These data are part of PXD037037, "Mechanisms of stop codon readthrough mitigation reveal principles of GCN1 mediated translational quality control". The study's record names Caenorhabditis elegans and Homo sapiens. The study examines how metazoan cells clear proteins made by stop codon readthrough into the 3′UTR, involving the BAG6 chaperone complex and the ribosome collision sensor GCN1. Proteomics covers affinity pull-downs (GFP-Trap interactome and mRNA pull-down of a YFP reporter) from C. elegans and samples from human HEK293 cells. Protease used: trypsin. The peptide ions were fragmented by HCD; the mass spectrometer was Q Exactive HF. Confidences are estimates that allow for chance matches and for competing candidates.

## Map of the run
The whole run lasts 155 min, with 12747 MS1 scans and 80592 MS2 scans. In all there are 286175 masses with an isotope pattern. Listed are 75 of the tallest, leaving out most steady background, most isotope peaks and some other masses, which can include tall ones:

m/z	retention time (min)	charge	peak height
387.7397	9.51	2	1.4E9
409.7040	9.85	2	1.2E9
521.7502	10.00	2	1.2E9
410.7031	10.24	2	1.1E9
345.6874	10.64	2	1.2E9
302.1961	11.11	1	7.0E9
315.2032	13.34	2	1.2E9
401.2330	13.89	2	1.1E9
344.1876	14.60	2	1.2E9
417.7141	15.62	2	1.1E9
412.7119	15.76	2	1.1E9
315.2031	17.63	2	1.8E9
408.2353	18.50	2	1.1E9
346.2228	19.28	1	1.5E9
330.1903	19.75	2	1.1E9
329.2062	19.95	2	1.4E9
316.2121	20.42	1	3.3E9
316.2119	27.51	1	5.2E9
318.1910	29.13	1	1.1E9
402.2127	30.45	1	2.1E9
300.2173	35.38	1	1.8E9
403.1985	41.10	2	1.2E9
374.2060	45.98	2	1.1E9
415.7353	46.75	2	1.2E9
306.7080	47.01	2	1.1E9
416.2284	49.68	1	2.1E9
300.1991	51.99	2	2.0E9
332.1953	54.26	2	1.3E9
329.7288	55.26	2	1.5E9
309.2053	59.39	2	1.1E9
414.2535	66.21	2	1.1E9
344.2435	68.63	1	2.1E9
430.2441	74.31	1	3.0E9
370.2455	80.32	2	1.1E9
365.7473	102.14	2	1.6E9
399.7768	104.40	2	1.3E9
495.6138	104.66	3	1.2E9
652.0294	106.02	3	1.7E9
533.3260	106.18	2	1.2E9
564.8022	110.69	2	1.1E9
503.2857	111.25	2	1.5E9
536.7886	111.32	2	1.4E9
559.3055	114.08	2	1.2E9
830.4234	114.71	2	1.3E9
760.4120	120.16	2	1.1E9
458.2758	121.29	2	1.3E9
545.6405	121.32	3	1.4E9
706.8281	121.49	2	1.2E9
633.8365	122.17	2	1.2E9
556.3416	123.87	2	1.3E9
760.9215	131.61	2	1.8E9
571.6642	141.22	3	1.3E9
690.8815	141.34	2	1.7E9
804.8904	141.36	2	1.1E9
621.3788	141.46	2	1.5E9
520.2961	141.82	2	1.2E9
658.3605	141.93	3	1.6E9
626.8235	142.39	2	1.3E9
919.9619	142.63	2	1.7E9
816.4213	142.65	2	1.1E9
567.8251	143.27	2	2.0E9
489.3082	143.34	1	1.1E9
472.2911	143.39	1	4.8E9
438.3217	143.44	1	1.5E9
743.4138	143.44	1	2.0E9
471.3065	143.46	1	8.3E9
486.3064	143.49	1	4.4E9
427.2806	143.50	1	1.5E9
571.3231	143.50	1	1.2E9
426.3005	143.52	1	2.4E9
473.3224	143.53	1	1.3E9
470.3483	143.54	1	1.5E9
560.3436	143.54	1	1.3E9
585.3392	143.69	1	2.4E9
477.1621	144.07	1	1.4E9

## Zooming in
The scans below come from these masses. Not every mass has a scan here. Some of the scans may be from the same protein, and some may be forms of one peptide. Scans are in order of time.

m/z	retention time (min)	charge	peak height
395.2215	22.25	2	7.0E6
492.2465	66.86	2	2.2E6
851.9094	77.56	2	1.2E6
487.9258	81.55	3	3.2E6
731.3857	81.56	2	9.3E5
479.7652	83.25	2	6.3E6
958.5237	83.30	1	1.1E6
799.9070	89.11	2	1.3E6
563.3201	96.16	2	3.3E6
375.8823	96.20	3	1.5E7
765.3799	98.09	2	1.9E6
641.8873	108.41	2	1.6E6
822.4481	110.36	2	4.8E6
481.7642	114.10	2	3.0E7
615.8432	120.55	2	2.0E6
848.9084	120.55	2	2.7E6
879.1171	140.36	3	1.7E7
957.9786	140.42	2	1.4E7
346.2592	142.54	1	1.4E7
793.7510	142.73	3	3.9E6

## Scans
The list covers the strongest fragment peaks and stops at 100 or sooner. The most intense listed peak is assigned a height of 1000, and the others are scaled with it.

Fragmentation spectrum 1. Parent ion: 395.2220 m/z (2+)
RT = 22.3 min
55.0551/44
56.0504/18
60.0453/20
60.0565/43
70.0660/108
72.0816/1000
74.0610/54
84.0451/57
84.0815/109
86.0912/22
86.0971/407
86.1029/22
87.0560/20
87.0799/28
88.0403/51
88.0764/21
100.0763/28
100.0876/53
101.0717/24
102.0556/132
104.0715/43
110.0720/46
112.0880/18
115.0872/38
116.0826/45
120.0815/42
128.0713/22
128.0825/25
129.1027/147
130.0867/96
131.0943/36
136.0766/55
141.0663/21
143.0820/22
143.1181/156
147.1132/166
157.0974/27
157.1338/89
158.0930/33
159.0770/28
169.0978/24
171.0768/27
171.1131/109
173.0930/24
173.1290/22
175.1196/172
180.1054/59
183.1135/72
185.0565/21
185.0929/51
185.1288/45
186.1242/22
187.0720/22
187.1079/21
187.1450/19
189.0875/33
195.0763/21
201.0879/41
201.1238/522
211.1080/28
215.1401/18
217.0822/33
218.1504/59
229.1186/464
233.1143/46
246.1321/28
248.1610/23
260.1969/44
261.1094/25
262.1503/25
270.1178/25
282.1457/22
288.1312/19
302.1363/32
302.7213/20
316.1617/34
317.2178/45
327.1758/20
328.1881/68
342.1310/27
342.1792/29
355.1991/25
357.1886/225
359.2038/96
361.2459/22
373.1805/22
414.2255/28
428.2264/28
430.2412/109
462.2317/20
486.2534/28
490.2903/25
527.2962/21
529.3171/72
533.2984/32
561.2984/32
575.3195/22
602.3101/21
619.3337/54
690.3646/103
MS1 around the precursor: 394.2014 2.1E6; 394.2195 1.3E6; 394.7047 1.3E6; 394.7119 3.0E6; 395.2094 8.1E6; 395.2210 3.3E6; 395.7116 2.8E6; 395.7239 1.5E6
Annotated peaks:
| m/z | ion |
|---|---|
| 72.0816 | imm. V |
| 86.0971 | imm. L/I |
| 147.1132 | y1+ |
| 143.1181 | a2+ |
| 129.1027 | y1-H2O+ |
| 102.0556 | imm. E |
| 171.1131 | b2+ |
| 84.0815 | imm. K-NH3 |
| 690.3646 | y6+ |
| 130.0867 | y1-NH3+ |
| 84.0451 | imm. E-H2O |
| 74.0610 | imm. T |
| 619.3337 | y5+ |
| 260.1969 | y2+ |
| 490.2903 | y4+ |
| 361.2459 | y3+ |
| 282.1457 | b3-H2O+ |
| 602.3101 | y5-NH3+ |
Top candidate: VAEETLK (98%)
Source protein: peptide-methionine (S)-S-oxide reductase (msra-1, O02089)

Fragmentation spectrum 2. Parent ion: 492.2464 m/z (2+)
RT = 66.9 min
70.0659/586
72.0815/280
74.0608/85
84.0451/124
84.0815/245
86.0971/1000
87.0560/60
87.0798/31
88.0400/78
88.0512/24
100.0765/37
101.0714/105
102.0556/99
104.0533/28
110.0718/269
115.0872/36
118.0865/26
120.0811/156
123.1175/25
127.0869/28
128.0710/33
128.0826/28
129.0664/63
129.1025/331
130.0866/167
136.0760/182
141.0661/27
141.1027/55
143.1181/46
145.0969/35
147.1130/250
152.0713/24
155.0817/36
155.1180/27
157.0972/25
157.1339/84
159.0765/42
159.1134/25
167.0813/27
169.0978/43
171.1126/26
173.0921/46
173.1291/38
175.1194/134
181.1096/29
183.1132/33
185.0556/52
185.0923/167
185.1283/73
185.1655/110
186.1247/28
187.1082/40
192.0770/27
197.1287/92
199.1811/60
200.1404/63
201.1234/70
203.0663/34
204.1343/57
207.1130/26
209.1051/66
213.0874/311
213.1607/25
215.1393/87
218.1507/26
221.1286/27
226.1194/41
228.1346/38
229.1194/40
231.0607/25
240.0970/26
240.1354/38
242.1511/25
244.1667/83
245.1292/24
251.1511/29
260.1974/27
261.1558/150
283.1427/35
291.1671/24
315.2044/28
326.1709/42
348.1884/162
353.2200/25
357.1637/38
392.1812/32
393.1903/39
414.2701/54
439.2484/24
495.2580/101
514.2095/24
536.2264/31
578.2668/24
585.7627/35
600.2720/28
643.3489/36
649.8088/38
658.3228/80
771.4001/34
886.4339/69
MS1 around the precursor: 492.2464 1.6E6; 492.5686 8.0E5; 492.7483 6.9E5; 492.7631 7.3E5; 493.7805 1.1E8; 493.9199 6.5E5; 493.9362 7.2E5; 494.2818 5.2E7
Annotated peaks:
| m/z | ion |
|---|---|
| 86.0971 | imm. L/I |
| 70.0659 | imm. P |
| 129.1025 | y1-H2O+ |
| 213.0874 | b2+ |
| 147.1130 | y1+ |
| 84.0815 | imm. K-NH3 |
| 136.0760 | imm. Y |
| 130.0866 | y1-NH3+ |
| 185.0923 | a2+ |
| 348.1884 | y4+ |
| 120.0811 | imm. F |
| 261.1558 | y3+ |
| 495.2580 | y5+ |
| 658.3228 | y6+ |
| 88.0400 | imm. D |
| 201.1234 | internal DI-CO |
| 886.4339 | y8+ |
| 204.1343 | y2+ |
| 326.1709 | b3+ |
| 187.1082 | y2-NH3+ |
| 229.1194 | internal DI |
| 771.4001 | y7+ |
| 392.1812 | internal DIY |
| 186.1247 | y2-H2O+ |
Top candidate: PDIYFSGGK (99%)
Source protein: Piwi-like protein (sago-1, A0A0T7CIX3)

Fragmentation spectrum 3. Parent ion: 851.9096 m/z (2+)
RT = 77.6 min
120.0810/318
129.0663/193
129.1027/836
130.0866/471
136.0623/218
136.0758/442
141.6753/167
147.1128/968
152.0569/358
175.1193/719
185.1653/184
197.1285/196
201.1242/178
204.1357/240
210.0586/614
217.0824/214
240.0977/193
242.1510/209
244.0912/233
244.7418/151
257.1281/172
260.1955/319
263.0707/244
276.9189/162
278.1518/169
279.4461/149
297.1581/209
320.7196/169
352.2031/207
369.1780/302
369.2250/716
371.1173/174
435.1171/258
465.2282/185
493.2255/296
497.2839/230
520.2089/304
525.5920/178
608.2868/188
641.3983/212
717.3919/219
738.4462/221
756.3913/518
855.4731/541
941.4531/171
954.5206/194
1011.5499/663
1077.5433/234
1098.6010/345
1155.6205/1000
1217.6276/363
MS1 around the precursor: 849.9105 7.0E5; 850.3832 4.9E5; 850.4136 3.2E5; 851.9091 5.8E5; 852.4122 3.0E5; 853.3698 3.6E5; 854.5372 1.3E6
Annotated peaks:
| m/z | ion |
|---|---|
| 1155.6205 | y12+ |
| 175.1193 | y1+ |
| 369.2250 | y3+ |
| 1011.5499 | y10+ |
| 855.4731 | y8+ |
| 756.3913 | y7+ |
| 1098.6010 | y11+ |
| 435.1171 | b4+ |
| 263.0707 | b2+ |
| 497.2839 | y4+ |
| 352.2031 | y3-NH3+ |
| 954.5206 | y9+ |
| 371.1173 | b4-CH4SO+ |
Top candidate: M[Oxidation]DDGLGSGVVTASQPPR (99%)
Source protein: Muscle M-line assembly protein unc-89 (unc-89, O01761)

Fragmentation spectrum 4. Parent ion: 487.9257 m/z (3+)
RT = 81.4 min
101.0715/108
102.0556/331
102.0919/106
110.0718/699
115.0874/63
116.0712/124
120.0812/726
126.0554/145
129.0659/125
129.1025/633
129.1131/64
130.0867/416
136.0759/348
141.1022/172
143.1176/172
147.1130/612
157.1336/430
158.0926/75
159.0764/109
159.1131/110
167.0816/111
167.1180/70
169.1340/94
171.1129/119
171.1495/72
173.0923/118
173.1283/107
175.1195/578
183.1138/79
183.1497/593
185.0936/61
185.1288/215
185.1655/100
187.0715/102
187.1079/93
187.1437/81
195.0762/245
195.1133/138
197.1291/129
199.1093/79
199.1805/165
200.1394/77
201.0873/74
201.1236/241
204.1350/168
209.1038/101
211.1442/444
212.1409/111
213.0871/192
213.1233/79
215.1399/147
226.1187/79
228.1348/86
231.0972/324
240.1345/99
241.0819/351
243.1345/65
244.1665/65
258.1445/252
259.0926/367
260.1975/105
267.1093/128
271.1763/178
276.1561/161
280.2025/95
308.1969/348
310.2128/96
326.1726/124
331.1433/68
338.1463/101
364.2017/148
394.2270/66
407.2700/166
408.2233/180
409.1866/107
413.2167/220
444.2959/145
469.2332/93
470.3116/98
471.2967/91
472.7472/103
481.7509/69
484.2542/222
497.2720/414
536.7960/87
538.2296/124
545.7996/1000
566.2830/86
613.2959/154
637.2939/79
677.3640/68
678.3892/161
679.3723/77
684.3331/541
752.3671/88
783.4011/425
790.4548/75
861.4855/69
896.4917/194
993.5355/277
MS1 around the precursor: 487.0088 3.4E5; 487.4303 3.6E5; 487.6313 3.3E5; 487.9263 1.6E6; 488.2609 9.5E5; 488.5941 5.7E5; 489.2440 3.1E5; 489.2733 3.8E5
Annotated peaks:
| m/z | ion |
|---|---|
| 545.7996 | y10++ |
| 110.0718 | imm. H |
| 129.1025 | y1-H2O+ |
| 147.1130 | y1+ |
| 684.3331 | y6+ |
| 783.4011 | y7+ |
| 130.0867 | y1-NH3+ |
| 497.2720 | y9++ |
| 259.0926 | b2+ |
| 241.0819 | b2-H2O+ |
| 308.1969 | internal IPP |
| 102.0556 | a1+ |
| 231.0972 | a2+ |
| 993.5355 | y9+ |
| 258.1445 | y2-H2O+ |
| 484.2542 | y4+ |
| 413.2167 | y3+ |
| 896.4917 | y8+ |
| 276.1561 | y2+ |
| 613.2959 | y5+ |
| 364.2017 | y10+++ |
| 409.1866 | internal AEAH |
| 338.1463 | internal EAH |
| 310.2128 | internal PLV |
| 469.2332 | b4+ |
| 536.7960 | y10-H2O++ |
| 566.2830 | b5+ |
| 679.3723 | b6+ |
Top candidate: EEIPPLVAEAHEK (99%)
Source protein: SWI/SNF complex subunit SMARCC2 (swsn-1, H8ESF3)

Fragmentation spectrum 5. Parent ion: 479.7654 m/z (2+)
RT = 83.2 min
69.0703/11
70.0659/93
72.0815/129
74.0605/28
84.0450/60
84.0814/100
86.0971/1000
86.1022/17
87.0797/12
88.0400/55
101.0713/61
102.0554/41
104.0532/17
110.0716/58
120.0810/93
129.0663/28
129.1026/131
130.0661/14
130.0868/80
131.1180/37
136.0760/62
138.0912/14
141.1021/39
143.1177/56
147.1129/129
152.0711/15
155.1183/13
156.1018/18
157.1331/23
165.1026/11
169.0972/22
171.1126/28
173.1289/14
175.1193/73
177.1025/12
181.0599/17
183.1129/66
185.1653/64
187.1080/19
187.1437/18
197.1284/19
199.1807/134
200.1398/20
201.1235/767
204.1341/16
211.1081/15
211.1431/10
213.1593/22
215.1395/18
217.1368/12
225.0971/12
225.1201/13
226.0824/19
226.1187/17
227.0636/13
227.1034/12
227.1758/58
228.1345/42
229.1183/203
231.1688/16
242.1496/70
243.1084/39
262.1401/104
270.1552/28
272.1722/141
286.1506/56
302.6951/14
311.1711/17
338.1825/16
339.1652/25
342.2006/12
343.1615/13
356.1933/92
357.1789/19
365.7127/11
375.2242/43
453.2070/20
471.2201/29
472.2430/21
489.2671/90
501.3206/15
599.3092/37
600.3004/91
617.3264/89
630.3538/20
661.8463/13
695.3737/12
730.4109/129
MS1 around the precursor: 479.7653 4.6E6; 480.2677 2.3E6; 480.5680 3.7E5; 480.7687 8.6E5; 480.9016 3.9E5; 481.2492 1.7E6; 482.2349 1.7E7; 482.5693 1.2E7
Annotated peaks:
| m/z | ion |
|---|---|
| 86.0971 | imm. L/I |
| 201.1235 | a2+ |
| 229.1183 | b2+ |
| 199.1807 | internal LI-CO |
| 129.1026 | y1-H2O+ |
| 147.1129 | y1+ |
| 730.4109 | y6+ |
| 262.1401 | y2+ |
| 84.0814 | imm. K-NH3 |
| 356.1933 | internal IQN |
| 600.3004 | y5-NH3+ |
| 489.2671 | y4+ |
| 617.3264 | y5+ |
| 130.0868 | y1-NH3+ |
| 242.1496 | internal IQ |
| 101.0713 | imm. Q |
| 84.0450 | imm. Q-NH3 |
| 227.1758 | internal LI |
| 88.0400 | a1+ |
| 375.2242 | y3+ |
| 228.1345 | internal NL |
| 243.1084 | internal QN |
| 599.3092 | y5-H2O+ |
| 471.2201 | internal QNLD |
| 472.2430 | y4-NH3+ |
| 200.1398 | internal NL-CO |
| 211.1081 | b2-H2O+ |
| 343.1615 | internal NLD |
| 342.2006 | b3+ |
| 365.7127 | y6++ |
Top candidate: DLIQNLDK (98%)
Source protein: Receptor-mediated endocytosis 1 isoform II (Q7KFZ3)

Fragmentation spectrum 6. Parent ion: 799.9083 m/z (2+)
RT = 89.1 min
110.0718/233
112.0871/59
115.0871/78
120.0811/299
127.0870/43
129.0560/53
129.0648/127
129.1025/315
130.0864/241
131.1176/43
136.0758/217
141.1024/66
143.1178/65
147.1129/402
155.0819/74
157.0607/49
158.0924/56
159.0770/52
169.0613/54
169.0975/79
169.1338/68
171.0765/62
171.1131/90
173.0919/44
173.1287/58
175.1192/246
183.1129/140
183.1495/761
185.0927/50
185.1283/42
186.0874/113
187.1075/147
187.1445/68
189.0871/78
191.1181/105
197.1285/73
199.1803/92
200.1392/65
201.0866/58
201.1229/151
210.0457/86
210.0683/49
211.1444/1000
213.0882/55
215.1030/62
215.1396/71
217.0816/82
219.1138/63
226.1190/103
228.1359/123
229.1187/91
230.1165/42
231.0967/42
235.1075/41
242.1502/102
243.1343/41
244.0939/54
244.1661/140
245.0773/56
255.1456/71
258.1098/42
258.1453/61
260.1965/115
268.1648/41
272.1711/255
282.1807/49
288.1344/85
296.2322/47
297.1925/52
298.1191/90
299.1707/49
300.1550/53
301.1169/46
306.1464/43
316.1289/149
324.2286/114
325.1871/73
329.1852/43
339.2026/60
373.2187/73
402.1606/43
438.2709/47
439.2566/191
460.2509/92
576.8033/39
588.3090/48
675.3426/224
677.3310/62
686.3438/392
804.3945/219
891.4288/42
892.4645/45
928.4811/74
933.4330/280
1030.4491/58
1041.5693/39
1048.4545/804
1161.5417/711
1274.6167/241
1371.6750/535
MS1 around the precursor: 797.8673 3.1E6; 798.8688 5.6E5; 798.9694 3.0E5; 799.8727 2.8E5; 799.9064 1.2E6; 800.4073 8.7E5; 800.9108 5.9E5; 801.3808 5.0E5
Annotated peaks:
| m/z | ion |
|---|---|
| 1048.4545 | y9+ |
| 1161.5417 | y10+ |
| 1371.6750 | y12+ |
| 686.3438 | y12++ |
| 933.4330 | y8+ |
| 272.1711 | y2+ |
| 175.1192 | y1+ |
| 1274.6167 | y11+ |
| 675.3426 | y6+ |
| 804.3945 | y7+ |
| 439.2566 | internal PLID |
| 129.0648 | b2+ |
| 228.1359 | b3+ |
| 324.2286 | internal PLI |
| 460.2509 | y4+ |
| 325.1871 | b4+ |
| 373.2187 | y3+ |
| 255.1456 | y2-NH3+ |
| 200.1392 | a3+ |
| 677.3310 | y12-H2O++ |
| 112.0871 | imm. R-NH3 |
| 1030.4491 | y9-H2O+ |
| 158.0924 | y1-NH3+ |
| 297.1925 | a4+ |
| 588.3090 | y5+ |
| 438.2709 | b5+ |
| 268.1648 | internal AVP |
Top candidate: GAVPLIDEESQSTPR (99%)
Source protein: Solute carrier family 12 member 9 (CELE_T04B8.5, O44846)

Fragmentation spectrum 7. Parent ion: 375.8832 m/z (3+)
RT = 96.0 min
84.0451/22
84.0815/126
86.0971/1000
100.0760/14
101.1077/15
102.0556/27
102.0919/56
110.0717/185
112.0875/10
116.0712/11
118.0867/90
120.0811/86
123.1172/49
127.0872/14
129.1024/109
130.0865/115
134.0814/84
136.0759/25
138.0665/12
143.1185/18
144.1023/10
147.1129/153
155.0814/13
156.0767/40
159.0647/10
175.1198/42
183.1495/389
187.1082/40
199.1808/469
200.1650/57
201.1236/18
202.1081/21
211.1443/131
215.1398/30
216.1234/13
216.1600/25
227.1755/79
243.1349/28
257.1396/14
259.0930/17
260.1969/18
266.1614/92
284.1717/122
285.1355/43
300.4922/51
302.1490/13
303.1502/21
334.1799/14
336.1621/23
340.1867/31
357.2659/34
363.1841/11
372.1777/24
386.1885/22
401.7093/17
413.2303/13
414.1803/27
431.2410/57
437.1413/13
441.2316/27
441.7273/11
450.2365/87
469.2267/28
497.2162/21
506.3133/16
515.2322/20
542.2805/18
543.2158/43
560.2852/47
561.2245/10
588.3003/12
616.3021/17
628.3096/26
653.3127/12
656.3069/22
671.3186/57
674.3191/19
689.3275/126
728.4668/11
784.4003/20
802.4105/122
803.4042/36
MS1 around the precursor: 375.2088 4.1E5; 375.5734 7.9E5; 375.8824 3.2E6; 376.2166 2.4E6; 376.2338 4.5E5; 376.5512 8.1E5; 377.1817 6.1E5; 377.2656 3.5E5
Annotated peaks:
| m/z | ion |
|---|---|
| 86.0971 | imm. L/I |
| 199.1808 | a2+ |
| 183.1495 | internal LP-CO |
| 110.0717 | imm. H |
| 147.1129 | y1+ |
| 211.1443 | internal LP |
| 84.0815 | imm. K-NH3 |
| 689.3275 | y5+ |
| 802.4105 | y6+ |
| 284.1717 | y2+ |
| 130.0865 | y1-NH3+ |
| 129.1024 | y1-H2O+ |
| 266.1614 | y2-H2O+ |
| 450.2365 | y7++ |
| 120.0811 | imm. F |
| 227.1755 | b2+ |
| 431.2410 | y3+ |
| 671.3186 | y5-H2O+ |
| 300.4922 | y7+++ |
| 560.2852 | y4+ |
| 285.1355 | internal FH |
| 340.1867 | internal PLE |
| 215.1398 | internal LE-CO |
| 243.1349 | internal LE |
| 469.2267 | internal PLEE |
| 414.1803 | internal EFH |
| 102.0556 | imm. E |
| 441.2316 | y7-H2O++ |
| 372.1777 | internal LEE |
| 336.1621 | y5-H2O++ |
| 84.0451 | imm. E-H2O |
| 784.4003 | y6-H2O+ |
| 259.0930 | internal EE |
| 401.7093 | y6++ |
| 616.3021 | internal PLEEF |
| 101.1077 | imm. K |
| 257.1396 | internal FH-CO |
| 216.1234 | y3++ |
| 413.2303 | y3-H2O+ |
Top candidate: LLPLEEFHK (99%)
Source protein: Receptor-mediated endocytosis 1 isoform II (Q7KFZ3)

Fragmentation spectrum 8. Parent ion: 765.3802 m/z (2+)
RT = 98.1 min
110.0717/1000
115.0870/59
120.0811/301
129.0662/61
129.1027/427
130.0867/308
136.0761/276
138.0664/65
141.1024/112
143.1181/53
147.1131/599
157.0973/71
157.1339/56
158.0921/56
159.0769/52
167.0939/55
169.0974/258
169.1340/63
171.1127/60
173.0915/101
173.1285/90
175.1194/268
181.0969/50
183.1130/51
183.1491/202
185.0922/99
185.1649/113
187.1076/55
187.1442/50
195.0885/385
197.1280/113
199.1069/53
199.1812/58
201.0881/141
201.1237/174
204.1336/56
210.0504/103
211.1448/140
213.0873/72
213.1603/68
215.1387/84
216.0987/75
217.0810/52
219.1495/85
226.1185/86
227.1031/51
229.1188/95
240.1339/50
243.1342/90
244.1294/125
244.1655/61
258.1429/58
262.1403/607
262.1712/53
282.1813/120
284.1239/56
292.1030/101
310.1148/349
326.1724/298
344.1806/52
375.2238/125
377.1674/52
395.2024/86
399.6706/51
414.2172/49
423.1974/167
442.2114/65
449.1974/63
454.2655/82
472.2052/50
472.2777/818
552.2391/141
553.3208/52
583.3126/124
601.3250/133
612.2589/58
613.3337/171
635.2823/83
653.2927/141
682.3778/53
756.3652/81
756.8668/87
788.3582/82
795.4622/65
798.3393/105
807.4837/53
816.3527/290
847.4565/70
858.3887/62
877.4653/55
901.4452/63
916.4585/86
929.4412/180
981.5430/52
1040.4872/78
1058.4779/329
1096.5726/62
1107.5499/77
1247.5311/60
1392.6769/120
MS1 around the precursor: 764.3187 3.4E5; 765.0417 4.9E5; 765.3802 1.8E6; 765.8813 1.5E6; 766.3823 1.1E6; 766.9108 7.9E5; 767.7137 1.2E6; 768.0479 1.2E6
Annotated peaks:
| m/z | ion |
|---|---|
| 110.0717 | imm. H |
| 472.2777 | y4+ |
| 262.1403 | y2+ |
| 147.1131 | y1+ |
| 129.1027 | y1-H2O+ |
| 195.0885 | b2+ |
| 310.1148 | b3+ |
| 1058.4779 | b9+ |
| 130.0867 | y1-NH3+ |
| 326.1724 | internal PLD |
| 816.3527 | b7+ |
| 136.0761 | imm. Y |
| 183.1491 | internal PL-CO |
| 929.4412 | b8+ |
| 201.1237 | internal DI-CO |
| 423.1974 | b4+ |
| 552.2391 | b5+ |
| 653.2927 | b6+ |
| 211.1448 | internal PL |
| 601.3250 | y5+ |
| 375.2238 | y3+ |
| 244.1294 | y2-H2O+ |
| 583.3126 | y5-H2O+ |
| 1392.6769 | y12+ |
| 798.3393 | b7-H2O+ |
| 292.1030 | b3-H2O+ |
| 229.1188 | internal DI |
| 243.1342 | internal IE |
| 756.8668 | parent-NH3++ |
| 395.2024 | a4+ |
| 215.1387 | internal IE-CO |
| 635.2823 | b6-H2O+ |
| 454.2655 | y4-H2O+ |
| 788.3582 | a7+ |
| 756.3652 | parent-H2O++ |
| 1040.4872 | b9-H2O+ |
| 1107.5499 | y9+ |
| 901.4452 | a8+ |
| 877.4653 | y7+ |
| 167.0939 | a2+ |
| 199.1069 | internal EP-CO |
| 344.1806 | internal IET |
| 399.6706 | b7-H2O++ |
| 227.1031 | internal EP |
Top candidate: HGDIETYIEPLDK (99%)
Source protein: peptide-methionine (S)-S-oxide reductase (msra-1, O02089)

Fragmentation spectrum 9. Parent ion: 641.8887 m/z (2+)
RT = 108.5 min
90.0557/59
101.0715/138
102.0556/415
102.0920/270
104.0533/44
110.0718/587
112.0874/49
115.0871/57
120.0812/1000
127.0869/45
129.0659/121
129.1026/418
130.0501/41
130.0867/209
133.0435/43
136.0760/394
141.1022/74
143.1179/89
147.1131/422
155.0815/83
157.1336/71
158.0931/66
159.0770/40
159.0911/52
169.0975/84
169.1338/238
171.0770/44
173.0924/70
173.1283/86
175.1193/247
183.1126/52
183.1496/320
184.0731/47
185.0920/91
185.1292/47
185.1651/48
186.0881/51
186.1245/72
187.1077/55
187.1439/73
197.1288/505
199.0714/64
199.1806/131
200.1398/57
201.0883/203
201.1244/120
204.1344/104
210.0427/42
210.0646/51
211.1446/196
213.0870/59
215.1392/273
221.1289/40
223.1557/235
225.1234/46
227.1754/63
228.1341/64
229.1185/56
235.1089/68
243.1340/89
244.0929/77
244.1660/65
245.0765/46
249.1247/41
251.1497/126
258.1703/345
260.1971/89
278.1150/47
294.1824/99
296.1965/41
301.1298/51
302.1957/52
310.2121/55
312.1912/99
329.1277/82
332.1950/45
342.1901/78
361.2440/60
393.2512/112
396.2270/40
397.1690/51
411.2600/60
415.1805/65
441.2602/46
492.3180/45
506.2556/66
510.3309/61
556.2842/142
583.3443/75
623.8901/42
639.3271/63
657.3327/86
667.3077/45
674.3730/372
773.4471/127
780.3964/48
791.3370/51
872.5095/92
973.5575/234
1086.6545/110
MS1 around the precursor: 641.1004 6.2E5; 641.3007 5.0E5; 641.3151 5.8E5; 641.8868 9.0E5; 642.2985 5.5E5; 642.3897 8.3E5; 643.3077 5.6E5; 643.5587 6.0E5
Annotated peaks:
| m/z | ion |
|---|---|
| 197.1288 | b2+ |
| 147.1131 | y1+ |
| 129.1026 | y1-H2O+ |
| 102.0556 | imm. E |
| 674.3730 | y6+ |
| 169.1338 | a2+ |
| 973.5575 | y9+ |
| 130.0867 | y1-NH3+ |
| 773.4471 | y7+ |
| 393.2512 | b4-H2O+ |
| 294.1824 | internal PLT-H2O |
| 312.1912 | internal PLT |
| 872.5095 | y8+ |
| 260.1971 | y2+ |
| 583.3443 | y11-H2O++ |
| 415.1805 | internal PSET |
| 510.3309 | b5+ |
| 411.2600 | b4+ |
| 361.2440 | y3+ |
| 310.2121 | b3+ |
| 492.3180 | b5-H2O+ |
| 296.1965 | internal VVP |
Top candidate: VPLTVVPSETLK (99%)
Source protein: Muscle M-line assembly protein unc-89 (unc-89, O01761)

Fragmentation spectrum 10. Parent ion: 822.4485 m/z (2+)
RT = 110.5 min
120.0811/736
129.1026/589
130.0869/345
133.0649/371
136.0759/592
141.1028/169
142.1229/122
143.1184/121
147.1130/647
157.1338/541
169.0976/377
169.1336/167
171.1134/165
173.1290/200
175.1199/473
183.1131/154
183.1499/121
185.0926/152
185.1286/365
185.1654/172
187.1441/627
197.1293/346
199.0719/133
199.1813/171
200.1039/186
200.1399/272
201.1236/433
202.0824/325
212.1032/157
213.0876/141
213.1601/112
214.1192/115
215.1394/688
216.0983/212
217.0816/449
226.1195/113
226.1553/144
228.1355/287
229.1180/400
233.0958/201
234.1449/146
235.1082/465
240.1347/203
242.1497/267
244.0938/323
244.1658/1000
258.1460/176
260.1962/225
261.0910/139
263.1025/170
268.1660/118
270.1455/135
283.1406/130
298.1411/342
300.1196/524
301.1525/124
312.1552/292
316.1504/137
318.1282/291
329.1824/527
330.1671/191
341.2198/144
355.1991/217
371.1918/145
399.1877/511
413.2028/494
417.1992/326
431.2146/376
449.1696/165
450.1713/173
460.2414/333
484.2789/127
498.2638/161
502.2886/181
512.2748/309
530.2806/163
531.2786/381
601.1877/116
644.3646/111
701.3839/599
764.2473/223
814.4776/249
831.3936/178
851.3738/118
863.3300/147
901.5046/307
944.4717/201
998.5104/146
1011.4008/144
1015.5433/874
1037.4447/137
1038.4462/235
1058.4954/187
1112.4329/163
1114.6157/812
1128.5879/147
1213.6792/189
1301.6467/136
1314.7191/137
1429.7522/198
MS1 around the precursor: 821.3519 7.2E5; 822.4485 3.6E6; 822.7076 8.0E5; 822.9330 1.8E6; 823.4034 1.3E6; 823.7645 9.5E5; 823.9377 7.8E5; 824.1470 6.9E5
Annotated peaks:
| m/z | ion |
|---|---|
| 244.1658 | y2+ |
| 1015.5433 | y10+ |
| 1114.6157 | y11+ |
| 215.1394 | b2+ |
| 147.1130 | y1+ |
| 187.1441 | a2+ |
| 701.3839 | y7+ |
| 129.1026 | y1-H2O+ |
| 329.1824 | internal GLAS |
| 300.1196 | internal TDT-H2O |
| 413.2028 | b4-H2O+ |
| 531.2786 | y5+ |
| 431.2146 | b4+ |
| 197.1293 | b2-H2O+ |
| 130.0869 | y1-NH3+ |
| 298.1411 | internal DTV-H2O |
| 460.2414 | y4+ |
| 417.1992 | internal TDTV |
| 512.2748 | b5-H2O+ |
| 901.5046 | y9+ |
| 312.1552 | b3-H2O+ |
| 318.1282 | internal TDT |
| 242.1497 | internal GLA |
| 355.1991 | y3-H2O+ |
| 240.1347 | internal SIG-H2O |
| 1429.7522 | y14+ |
| 330.1671 | b3+ |
| 1213.6792 | y12+ |
| 502.2886 | a5+ |
| 258.1460 | internal SIG |
| 530.2806 | b5+ |
| 998.5104 | y10-NH3+ |
| 226.1553 | y2-H2O+ |
| 1314.7191 | y13+ |
| 316.1504 | internal DTV |
| 283.1406 | internal VNS-H2O |
| 301.1525 | internal VNS |
| 644.3646 | y6+ |
Top candidate: ITDTVVNSIGLASEPK (99%)
Source protein: Piwi-like protein (sago-1, A0A0T7CIX3)

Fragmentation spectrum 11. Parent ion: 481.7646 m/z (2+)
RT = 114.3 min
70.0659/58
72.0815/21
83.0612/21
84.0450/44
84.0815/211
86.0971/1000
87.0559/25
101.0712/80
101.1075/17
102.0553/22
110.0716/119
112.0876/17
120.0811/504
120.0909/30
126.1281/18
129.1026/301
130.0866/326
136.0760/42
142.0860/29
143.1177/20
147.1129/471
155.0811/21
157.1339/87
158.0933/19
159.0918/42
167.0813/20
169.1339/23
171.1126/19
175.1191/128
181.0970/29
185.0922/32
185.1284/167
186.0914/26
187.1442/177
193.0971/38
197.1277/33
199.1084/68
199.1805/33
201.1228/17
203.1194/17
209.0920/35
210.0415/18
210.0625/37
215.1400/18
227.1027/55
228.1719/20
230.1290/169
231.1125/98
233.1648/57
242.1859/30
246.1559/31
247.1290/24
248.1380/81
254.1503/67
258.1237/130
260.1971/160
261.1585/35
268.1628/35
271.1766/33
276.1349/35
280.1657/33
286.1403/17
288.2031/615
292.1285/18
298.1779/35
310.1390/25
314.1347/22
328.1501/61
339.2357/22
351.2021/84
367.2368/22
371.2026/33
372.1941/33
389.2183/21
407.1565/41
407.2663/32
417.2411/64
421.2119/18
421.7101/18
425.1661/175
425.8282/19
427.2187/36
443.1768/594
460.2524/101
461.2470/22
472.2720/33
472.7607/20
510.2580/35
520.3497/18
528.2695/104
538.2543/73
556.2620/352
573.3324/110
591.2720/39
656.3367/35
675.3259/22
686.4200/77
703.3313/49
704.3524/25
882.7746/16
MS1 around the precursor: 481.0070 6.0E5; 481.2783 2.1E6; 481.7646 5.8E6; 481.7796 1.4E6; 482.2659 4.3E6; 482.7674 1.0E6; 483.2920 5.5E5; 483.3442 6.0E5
Annotated peaks:
| m/z | ion |
|---|---|
| 86.0971 | imm. L/I |
| 443.1768 | b4+ |
| 120.0811 | imm. F |
| 147.1129 | y1+ |
| 556.2620 | b5+ |
| 130.0866 | y1-NH3+ |
| 129.1026 | y1-H2O+ |
| 84.0815 | imm. K-NH3 |
| 425.1661 | b4-H2O+ |
| 260.1971 | y2+ |
| 528.2695 | a5+ |
| 538.2543 | b5-H2O+ |
| 417.2411 | y7++ |
| 70.0659 | imm. P |
| 233.1648 | internal LF-CO |
| 703.3313 | b6+ |
| 84.0450 | imm. E-H2O |
| 427.2187 | internal TDPL |
| 261.1585 | internal LF |
| 407.2663 | y3+ |
| 242.1859 | y2-H2O+ |
| 314.1347 | internal TDP |
| 102.0553 | a1+ |
| 472.7607 | parent-H2O++ |
| 520.3497 | y4+ |
| 101.1075 | imm. K |
Top candidate: ETDPLFLK (40%)
Source protein: CHE-2 protein (che-2, G5EGF0), if the peptide is right

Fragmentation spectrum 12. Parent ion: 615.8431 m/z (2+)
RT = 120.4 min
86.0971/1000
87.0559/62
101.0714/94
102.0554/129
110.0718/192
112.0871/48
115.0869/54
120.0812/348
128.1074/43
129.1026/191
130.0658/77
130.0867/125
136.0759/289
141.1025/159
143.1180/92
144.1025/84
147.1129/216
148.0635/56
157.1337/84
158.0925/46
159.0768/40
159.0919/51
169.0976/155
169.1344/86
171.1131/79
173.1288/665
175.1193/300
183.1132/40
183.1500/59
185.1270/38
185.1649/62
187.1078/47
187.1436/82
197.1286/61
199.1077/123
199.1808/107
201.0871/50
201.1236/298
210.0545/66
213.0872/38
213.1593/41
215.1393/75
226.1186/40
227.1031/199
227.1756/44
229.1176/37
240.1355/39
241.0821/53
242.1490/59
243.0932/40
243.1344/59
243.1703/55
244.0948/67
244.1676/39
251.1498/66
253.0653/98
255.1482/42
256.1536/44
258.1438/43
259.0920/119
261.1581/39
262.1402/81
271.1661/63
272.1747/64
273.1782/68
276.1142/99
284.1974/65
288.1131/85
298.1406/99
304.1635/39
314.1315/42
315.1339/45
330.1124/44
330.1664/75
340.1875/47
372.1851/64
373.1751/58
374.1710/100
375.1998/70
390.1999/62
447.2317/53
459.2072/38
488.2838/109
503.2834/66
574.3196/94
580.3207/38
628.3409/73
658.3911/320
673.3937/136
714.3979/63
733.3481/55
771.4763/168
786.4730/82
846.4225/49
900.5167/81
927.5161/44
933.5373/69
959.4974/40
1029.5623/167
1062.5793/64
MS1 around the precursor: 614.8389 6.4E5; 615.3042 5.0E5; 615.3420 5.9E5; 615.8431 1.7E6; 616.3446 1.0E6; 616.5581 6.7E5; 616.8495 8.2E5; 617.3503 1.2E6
Annotated peaks:
| m/z | ion |
|---|---|
| 86.0971 | imm. L/I |
| 120.0812 | imm. F |
| 147.1129 | y1+ |
| 129.1026 | y1-H2O+ |
| 141.1025 | a2+ |
| 169.0976 | b2+ |
| 673.3937 | y6+ |
| 102.0554 | imm. E |
| 130.0867 | y1-NH3+ |
| 374.1710 | internal PEF |
| 298.1406 | b3+ |
| 101.0714 | imm. Q |
| 574.3196 | y5+ |
| 786.4730 | y7+ |
| 262.1402 | y2+ |
| 933.5373 | y8+ |
| 503.2834 | y4+ |
| 284.1974 | internal IVA |
| 1062.5793 | y9+ |
| 372.1851 | y3-H2O+ |
| 390.1999 | y3+ |
| 373.1751 | y3-NH3+ |
| 580.3207 | y10++ |
Top candidate: APEFIVALQDK (99%)
Source protein: Muscle M-line assembly protein unc-89 (unc-89, O01761)

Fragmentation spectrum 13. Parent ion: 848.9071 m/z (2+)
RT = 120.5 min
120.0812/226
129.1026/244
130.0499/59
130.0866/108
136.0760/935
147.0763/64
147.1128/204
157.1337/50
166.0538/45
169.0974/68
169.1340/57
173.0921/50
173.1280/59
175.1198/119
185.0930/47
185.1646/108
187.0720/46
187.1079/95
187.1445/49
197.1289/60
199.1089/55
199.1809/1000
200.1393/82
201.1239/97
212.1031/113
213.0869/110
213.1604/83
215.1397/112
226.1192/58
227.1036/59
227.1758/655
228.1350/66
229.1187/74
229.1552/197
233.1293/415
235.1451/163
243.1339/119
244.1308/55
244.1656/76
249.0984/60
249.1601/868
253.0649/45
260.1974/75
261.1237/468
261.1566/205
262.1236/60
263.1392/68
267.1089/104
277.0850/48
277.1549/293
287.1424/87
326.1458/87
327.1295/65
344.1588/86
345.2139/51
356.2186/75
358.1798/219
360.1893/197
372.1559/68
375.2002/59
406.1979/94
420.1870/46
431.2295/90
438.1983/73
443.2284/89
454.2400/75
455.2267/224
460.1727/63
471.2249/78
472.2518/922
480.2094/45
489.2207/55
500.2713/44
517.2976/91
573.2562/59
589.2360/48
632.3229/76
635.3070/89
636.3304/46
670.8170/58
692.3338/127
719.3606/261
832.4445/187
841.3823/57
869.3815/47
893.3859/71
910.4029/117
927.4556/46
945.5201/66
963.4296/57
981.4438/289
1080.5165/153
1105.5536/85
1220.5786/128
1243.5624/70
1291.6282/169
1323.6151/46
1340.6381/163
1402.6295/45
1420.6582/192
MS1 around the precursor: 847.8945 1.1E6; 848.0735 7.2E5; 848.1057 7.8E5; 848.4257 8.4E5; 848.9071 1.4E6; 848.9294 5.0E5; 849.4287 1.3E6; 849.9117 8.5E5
Annotated peaks:
| m/z | ion |
|---|---|
| 136.0760 | imm. Y |
| 249.1601 | a2+ |
| 277.1549 | b2+ |
| 719.3606 | y6+ |
| 129.1026 | y1-H2O+ |
| 147.1128 | y1+ |
| 1420.6582 | y12+ |
| 832.4445 | y7+ |
| 1291.6282 | y11+ |
| 1220.5786 | y10+ |
| 130.0866 | y1-NH3+ |
| 406.1979 | b3+ |
| 517.2976 | y4+ |
| 1105.5536 | y9+ |
| 632.3229 | y5+ |
| 260.1974 | y2+ |
| 945.5201 | y8+ |
| 1402.6295 | y12-H2O+ |
| 500.2713 | y4-NH3+ |
Top candidate: YIEADC[Carbamidomethyl]LLSDQELK (99%)
Source protein: diacylglycerol cholinephosphotransferase (cept-1, G5EC09)

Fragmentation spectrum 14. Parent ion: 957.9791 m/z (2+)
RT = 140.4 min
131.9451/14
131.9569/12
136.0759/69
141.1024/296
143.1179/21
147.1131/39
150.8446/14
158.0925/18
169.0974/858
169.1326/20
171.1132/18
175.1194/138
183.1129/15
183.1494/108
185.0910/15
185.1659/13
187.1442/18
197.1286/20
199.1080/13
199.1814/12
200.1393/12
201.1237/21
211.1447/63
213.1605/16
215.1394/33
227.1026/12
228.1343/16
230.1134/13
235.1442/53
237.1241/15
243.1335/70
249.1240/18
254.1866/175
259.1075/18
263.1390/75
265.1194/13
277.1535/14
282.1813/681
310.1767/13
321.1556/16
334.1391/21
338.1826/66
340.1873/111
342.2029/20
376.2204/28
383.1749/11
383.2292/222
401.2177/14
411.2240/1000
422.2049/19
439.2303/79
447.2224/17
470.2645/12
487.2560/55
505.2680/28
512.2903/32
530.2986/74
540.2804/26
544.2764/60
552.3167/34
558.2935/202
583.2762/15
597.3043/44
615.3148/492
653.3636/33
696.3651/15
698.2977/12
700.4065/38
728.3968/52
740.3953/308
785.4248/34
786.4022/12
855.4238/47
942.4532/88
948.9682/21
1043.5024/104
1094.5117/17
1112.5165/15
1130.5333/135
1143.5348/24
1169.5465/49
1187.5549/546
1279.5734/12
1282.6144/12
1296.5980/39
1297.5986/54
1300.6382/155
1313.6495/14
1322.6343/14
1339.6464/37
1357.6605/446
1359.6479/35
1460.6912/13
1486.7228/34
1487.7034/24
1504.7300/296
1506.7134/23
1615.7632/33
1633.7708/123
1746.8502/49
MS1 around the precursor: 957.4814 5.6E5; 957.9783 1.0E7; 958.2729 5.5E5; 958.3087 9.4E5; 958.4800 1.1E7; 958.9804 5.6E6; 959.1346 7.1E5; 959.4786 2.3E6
Annotated peaks:
| m/z | ion |
|---|---|
| 1633.7708 | y15-H2O+ |
| 263.1390 | b2+ |
| 136.0759 | imm. Y |
| 487.2560 | b4-H2O+ |
| 1297.5986 | y12+ iso1 |
| 235.1442 | a2+ |
| 147.1131 | y1+ |
| 1296.5980 | y12+ |
| 505.2680 | b4+ |
| 376.2204 | b3+ |
| 948.9682 | parent-NH3++ |
| 1094.5117 | y10-H2O+ |
| 583.2762 | y5+ |
| 1112.5165 | y10+ |
| 1313.6495 | b12-H2O+ |
| 310.1767 | y2+ |
| 698.2977 | y6+ |
| 1279.5734 | y12-NH3+ |
Top candidate: YVLEIPSSVVEDTGDYK via the M+1 peak (65%)
Source protein: Muscle M-line assembly protein unc-89 (unc-89, O01761), if the peptide is right

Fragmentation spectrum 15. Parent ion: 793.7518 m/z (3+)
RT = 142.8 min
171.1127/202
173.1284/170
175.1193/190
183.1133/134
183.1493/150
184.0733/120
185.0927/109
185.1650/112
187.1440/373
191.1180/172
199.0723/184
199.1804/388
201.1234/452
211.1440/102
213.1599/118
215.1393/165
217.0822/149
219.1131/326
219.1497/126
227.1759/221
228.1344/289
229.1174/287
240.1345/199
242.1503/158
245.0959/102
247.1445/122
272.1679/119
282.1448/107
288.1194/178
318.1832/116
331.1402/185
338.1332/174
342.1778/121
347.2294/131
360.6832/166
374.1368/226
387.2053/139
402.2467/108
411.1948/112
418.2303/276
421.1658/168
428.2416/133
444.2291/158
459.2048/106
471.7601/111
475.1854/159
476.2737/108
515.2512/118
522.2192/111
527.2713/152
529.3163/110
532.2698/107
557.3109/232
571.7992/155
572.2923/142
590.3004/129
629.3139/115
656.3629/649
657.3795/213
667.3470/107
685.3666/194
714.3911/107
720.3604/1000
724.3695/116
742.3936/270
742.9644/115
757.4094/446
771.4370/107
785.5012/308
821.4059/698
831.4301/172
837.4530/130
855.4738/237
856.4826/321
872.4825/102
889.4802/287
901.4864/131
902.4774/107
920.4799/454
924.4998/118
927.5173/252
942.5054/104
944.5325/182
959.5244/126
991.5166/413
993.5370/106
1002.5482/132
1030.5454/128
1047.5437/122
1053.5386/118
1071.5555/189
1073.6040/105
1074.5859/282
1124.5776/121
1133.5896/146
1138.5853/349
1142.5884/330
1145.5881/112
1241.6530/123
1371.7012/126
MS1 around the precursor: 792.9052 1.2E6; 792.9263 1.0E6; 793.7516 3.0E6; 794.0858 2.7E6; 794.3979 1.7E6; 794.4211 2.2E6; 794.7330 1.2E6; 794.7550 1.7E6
Annotated peaks:
| m/z | ion |
|---|---|
| 720.3604 | y6+ |
| 821.4059 | y7+ |
| 656.3629 | y6-CH4SO+ |
| 920.4799 | y8+ |
| 757.4094 | y7-CH4SO+ |
| 991.5166 | y9+ |
| 199.1804 | a2+ |
| 1138.5853 | y10+ |
| 1142.5884 | b12+ |
| 856.4826 | y8-CH4SO+ |
| 228.1344 | internal GLG |
| 1074.5859 | y10-CH4SO+ |
| 742.3936 | b8+ |
| 927.5173 | y9-CH4SO+ |
| 855.4738 | b9+ |
| 557.3109 | b5+ |
| 374.1368 | internal PM[Oxidation]E |
| 227.1759 | b2+ |
| 657.3795 | a7+ |
| 685.3666 | b7+ |
| 1071.5555 | b11+ |
| 288.1194 | internal SEA |
| 360.6832 | y6++ |
| 475.1854 | internal TPM[Oxidation]E |
| 242.1503 | internal LGA |
| 444.2291 | b4+ |
| 1133.5896 | y22++ |
| 387.2053 | b3+ |
| 347.2294 | y3+ |
| 837.4530 | b9-H2O+ |
| 1241.6530 | b13+ |
| 1124.5776 | b12-H2O+ |
| 924.4998 | b10-H2O+ |
| 1053.5386 | b11-H2O+ |
| 318.1832 | internal AVF |
| 724.3695 | b8-H2O+ |
| 529.3163 | a5+ |
| 476.2737 | y4+ |
| 902.4774 | y8-H2O+ |
| 942.5054 | b10+ |
Top candidate: LLC[Carbamidomethyl]GLGAGLSEAVFAVTPM[Oxidation]ETVK (99%)
Source protein: Putative tricarboxylate transport protein, mitochondrial (K11H3.3, P34519)

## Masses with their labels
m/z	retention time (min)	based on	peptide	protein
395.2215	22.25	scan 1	VAEETLK	msra-1
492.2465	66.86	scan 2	PDIYFSGGK	sago-1
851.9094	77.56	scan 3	M[Oxidation]DDGLGSGVVTASQPPR	unc-89
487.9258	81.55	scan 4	EEIPPLVAEAHEK	swsn-1
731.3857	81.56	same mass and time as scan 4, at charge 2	EEIPPLVAEAHEK	swsn-1
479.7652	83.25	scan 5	DLIQNLDK	Receptor-mediated endocytosis 1 isoform II (Q7KFZ3)
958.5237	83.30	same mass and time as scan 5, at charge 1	DLIQNLDK	Receptor-mediated endocytosis 1 isoform II (Q7KFZ3)
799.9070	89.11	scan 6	GAVPLIDEESQSTPR	Solute carrier family 12 member 9 (O44846)
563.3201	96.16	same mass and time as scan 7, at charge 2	LLPLEEFHK	Receptor-mediated endocytosis 1 isoform II (Q7KFZ3)
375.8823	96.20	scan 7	LLPLEEFHK	Receptor-mediated endocytosis 1 isoform II (Q7KFZ3)
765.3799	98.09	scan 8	HGDIETYIEPLDK	msra-1
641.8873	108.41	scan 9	VPLTVVPSETLK	unc-89
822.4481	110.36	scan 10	ITDTVVNSIGLASEPK	sago-1
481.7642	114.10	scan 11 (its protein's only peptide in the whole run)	ETDPLFLK (only a guess)	che-2, if the peptide is right (rests on one peptide)
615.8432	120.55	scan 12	APEFIVALQDK	unc-89
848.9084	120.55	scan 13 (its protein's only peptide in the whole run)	YIEADC[Carbamidomethyl]LLSDQELK	cept-1 (rests on one peptide)
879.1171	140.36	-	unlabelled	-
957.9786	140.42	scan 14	YVLEIPSSVVEDTGDYK via the M+1 peak (uncertain)	unc-89, if the peptide is right
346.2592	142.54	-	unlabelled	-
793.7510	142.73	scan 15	LLC[Carbamidomethyl]GLGAGLSEAVFAVTPM[Oxidation]ETVK	K11H3.3

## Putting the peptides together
- Scans 1 and 8: 2 peptides of peptide-methionine (S)-S-oxide reductase (msra-1, O02089). These scans cover residues 99-105 and 111-123 of its 207 residues.
- Scans 2 and 10: 2 peptides of Piwi-like protein (sago-1, A0A0T7CIX3). These scans cover residues 421-436 and 455-463 of its 881 residues.
- Scans 3, 9 and 12: 3 peptides of Muscle M-line assembly protein unc-89 (unc-89, O01761). These scans cover residues 2993-3003, 4103-4114 and 5686-5702 of its 8081 residues. Scan 14 may belong here too.
- Scans 5 and 7: 2 peptides of Receptor-mediated endocytosis 1 isoform II (Q7KFZ3). These scans cover residues 313-321 and 610-617 of its 835 residues.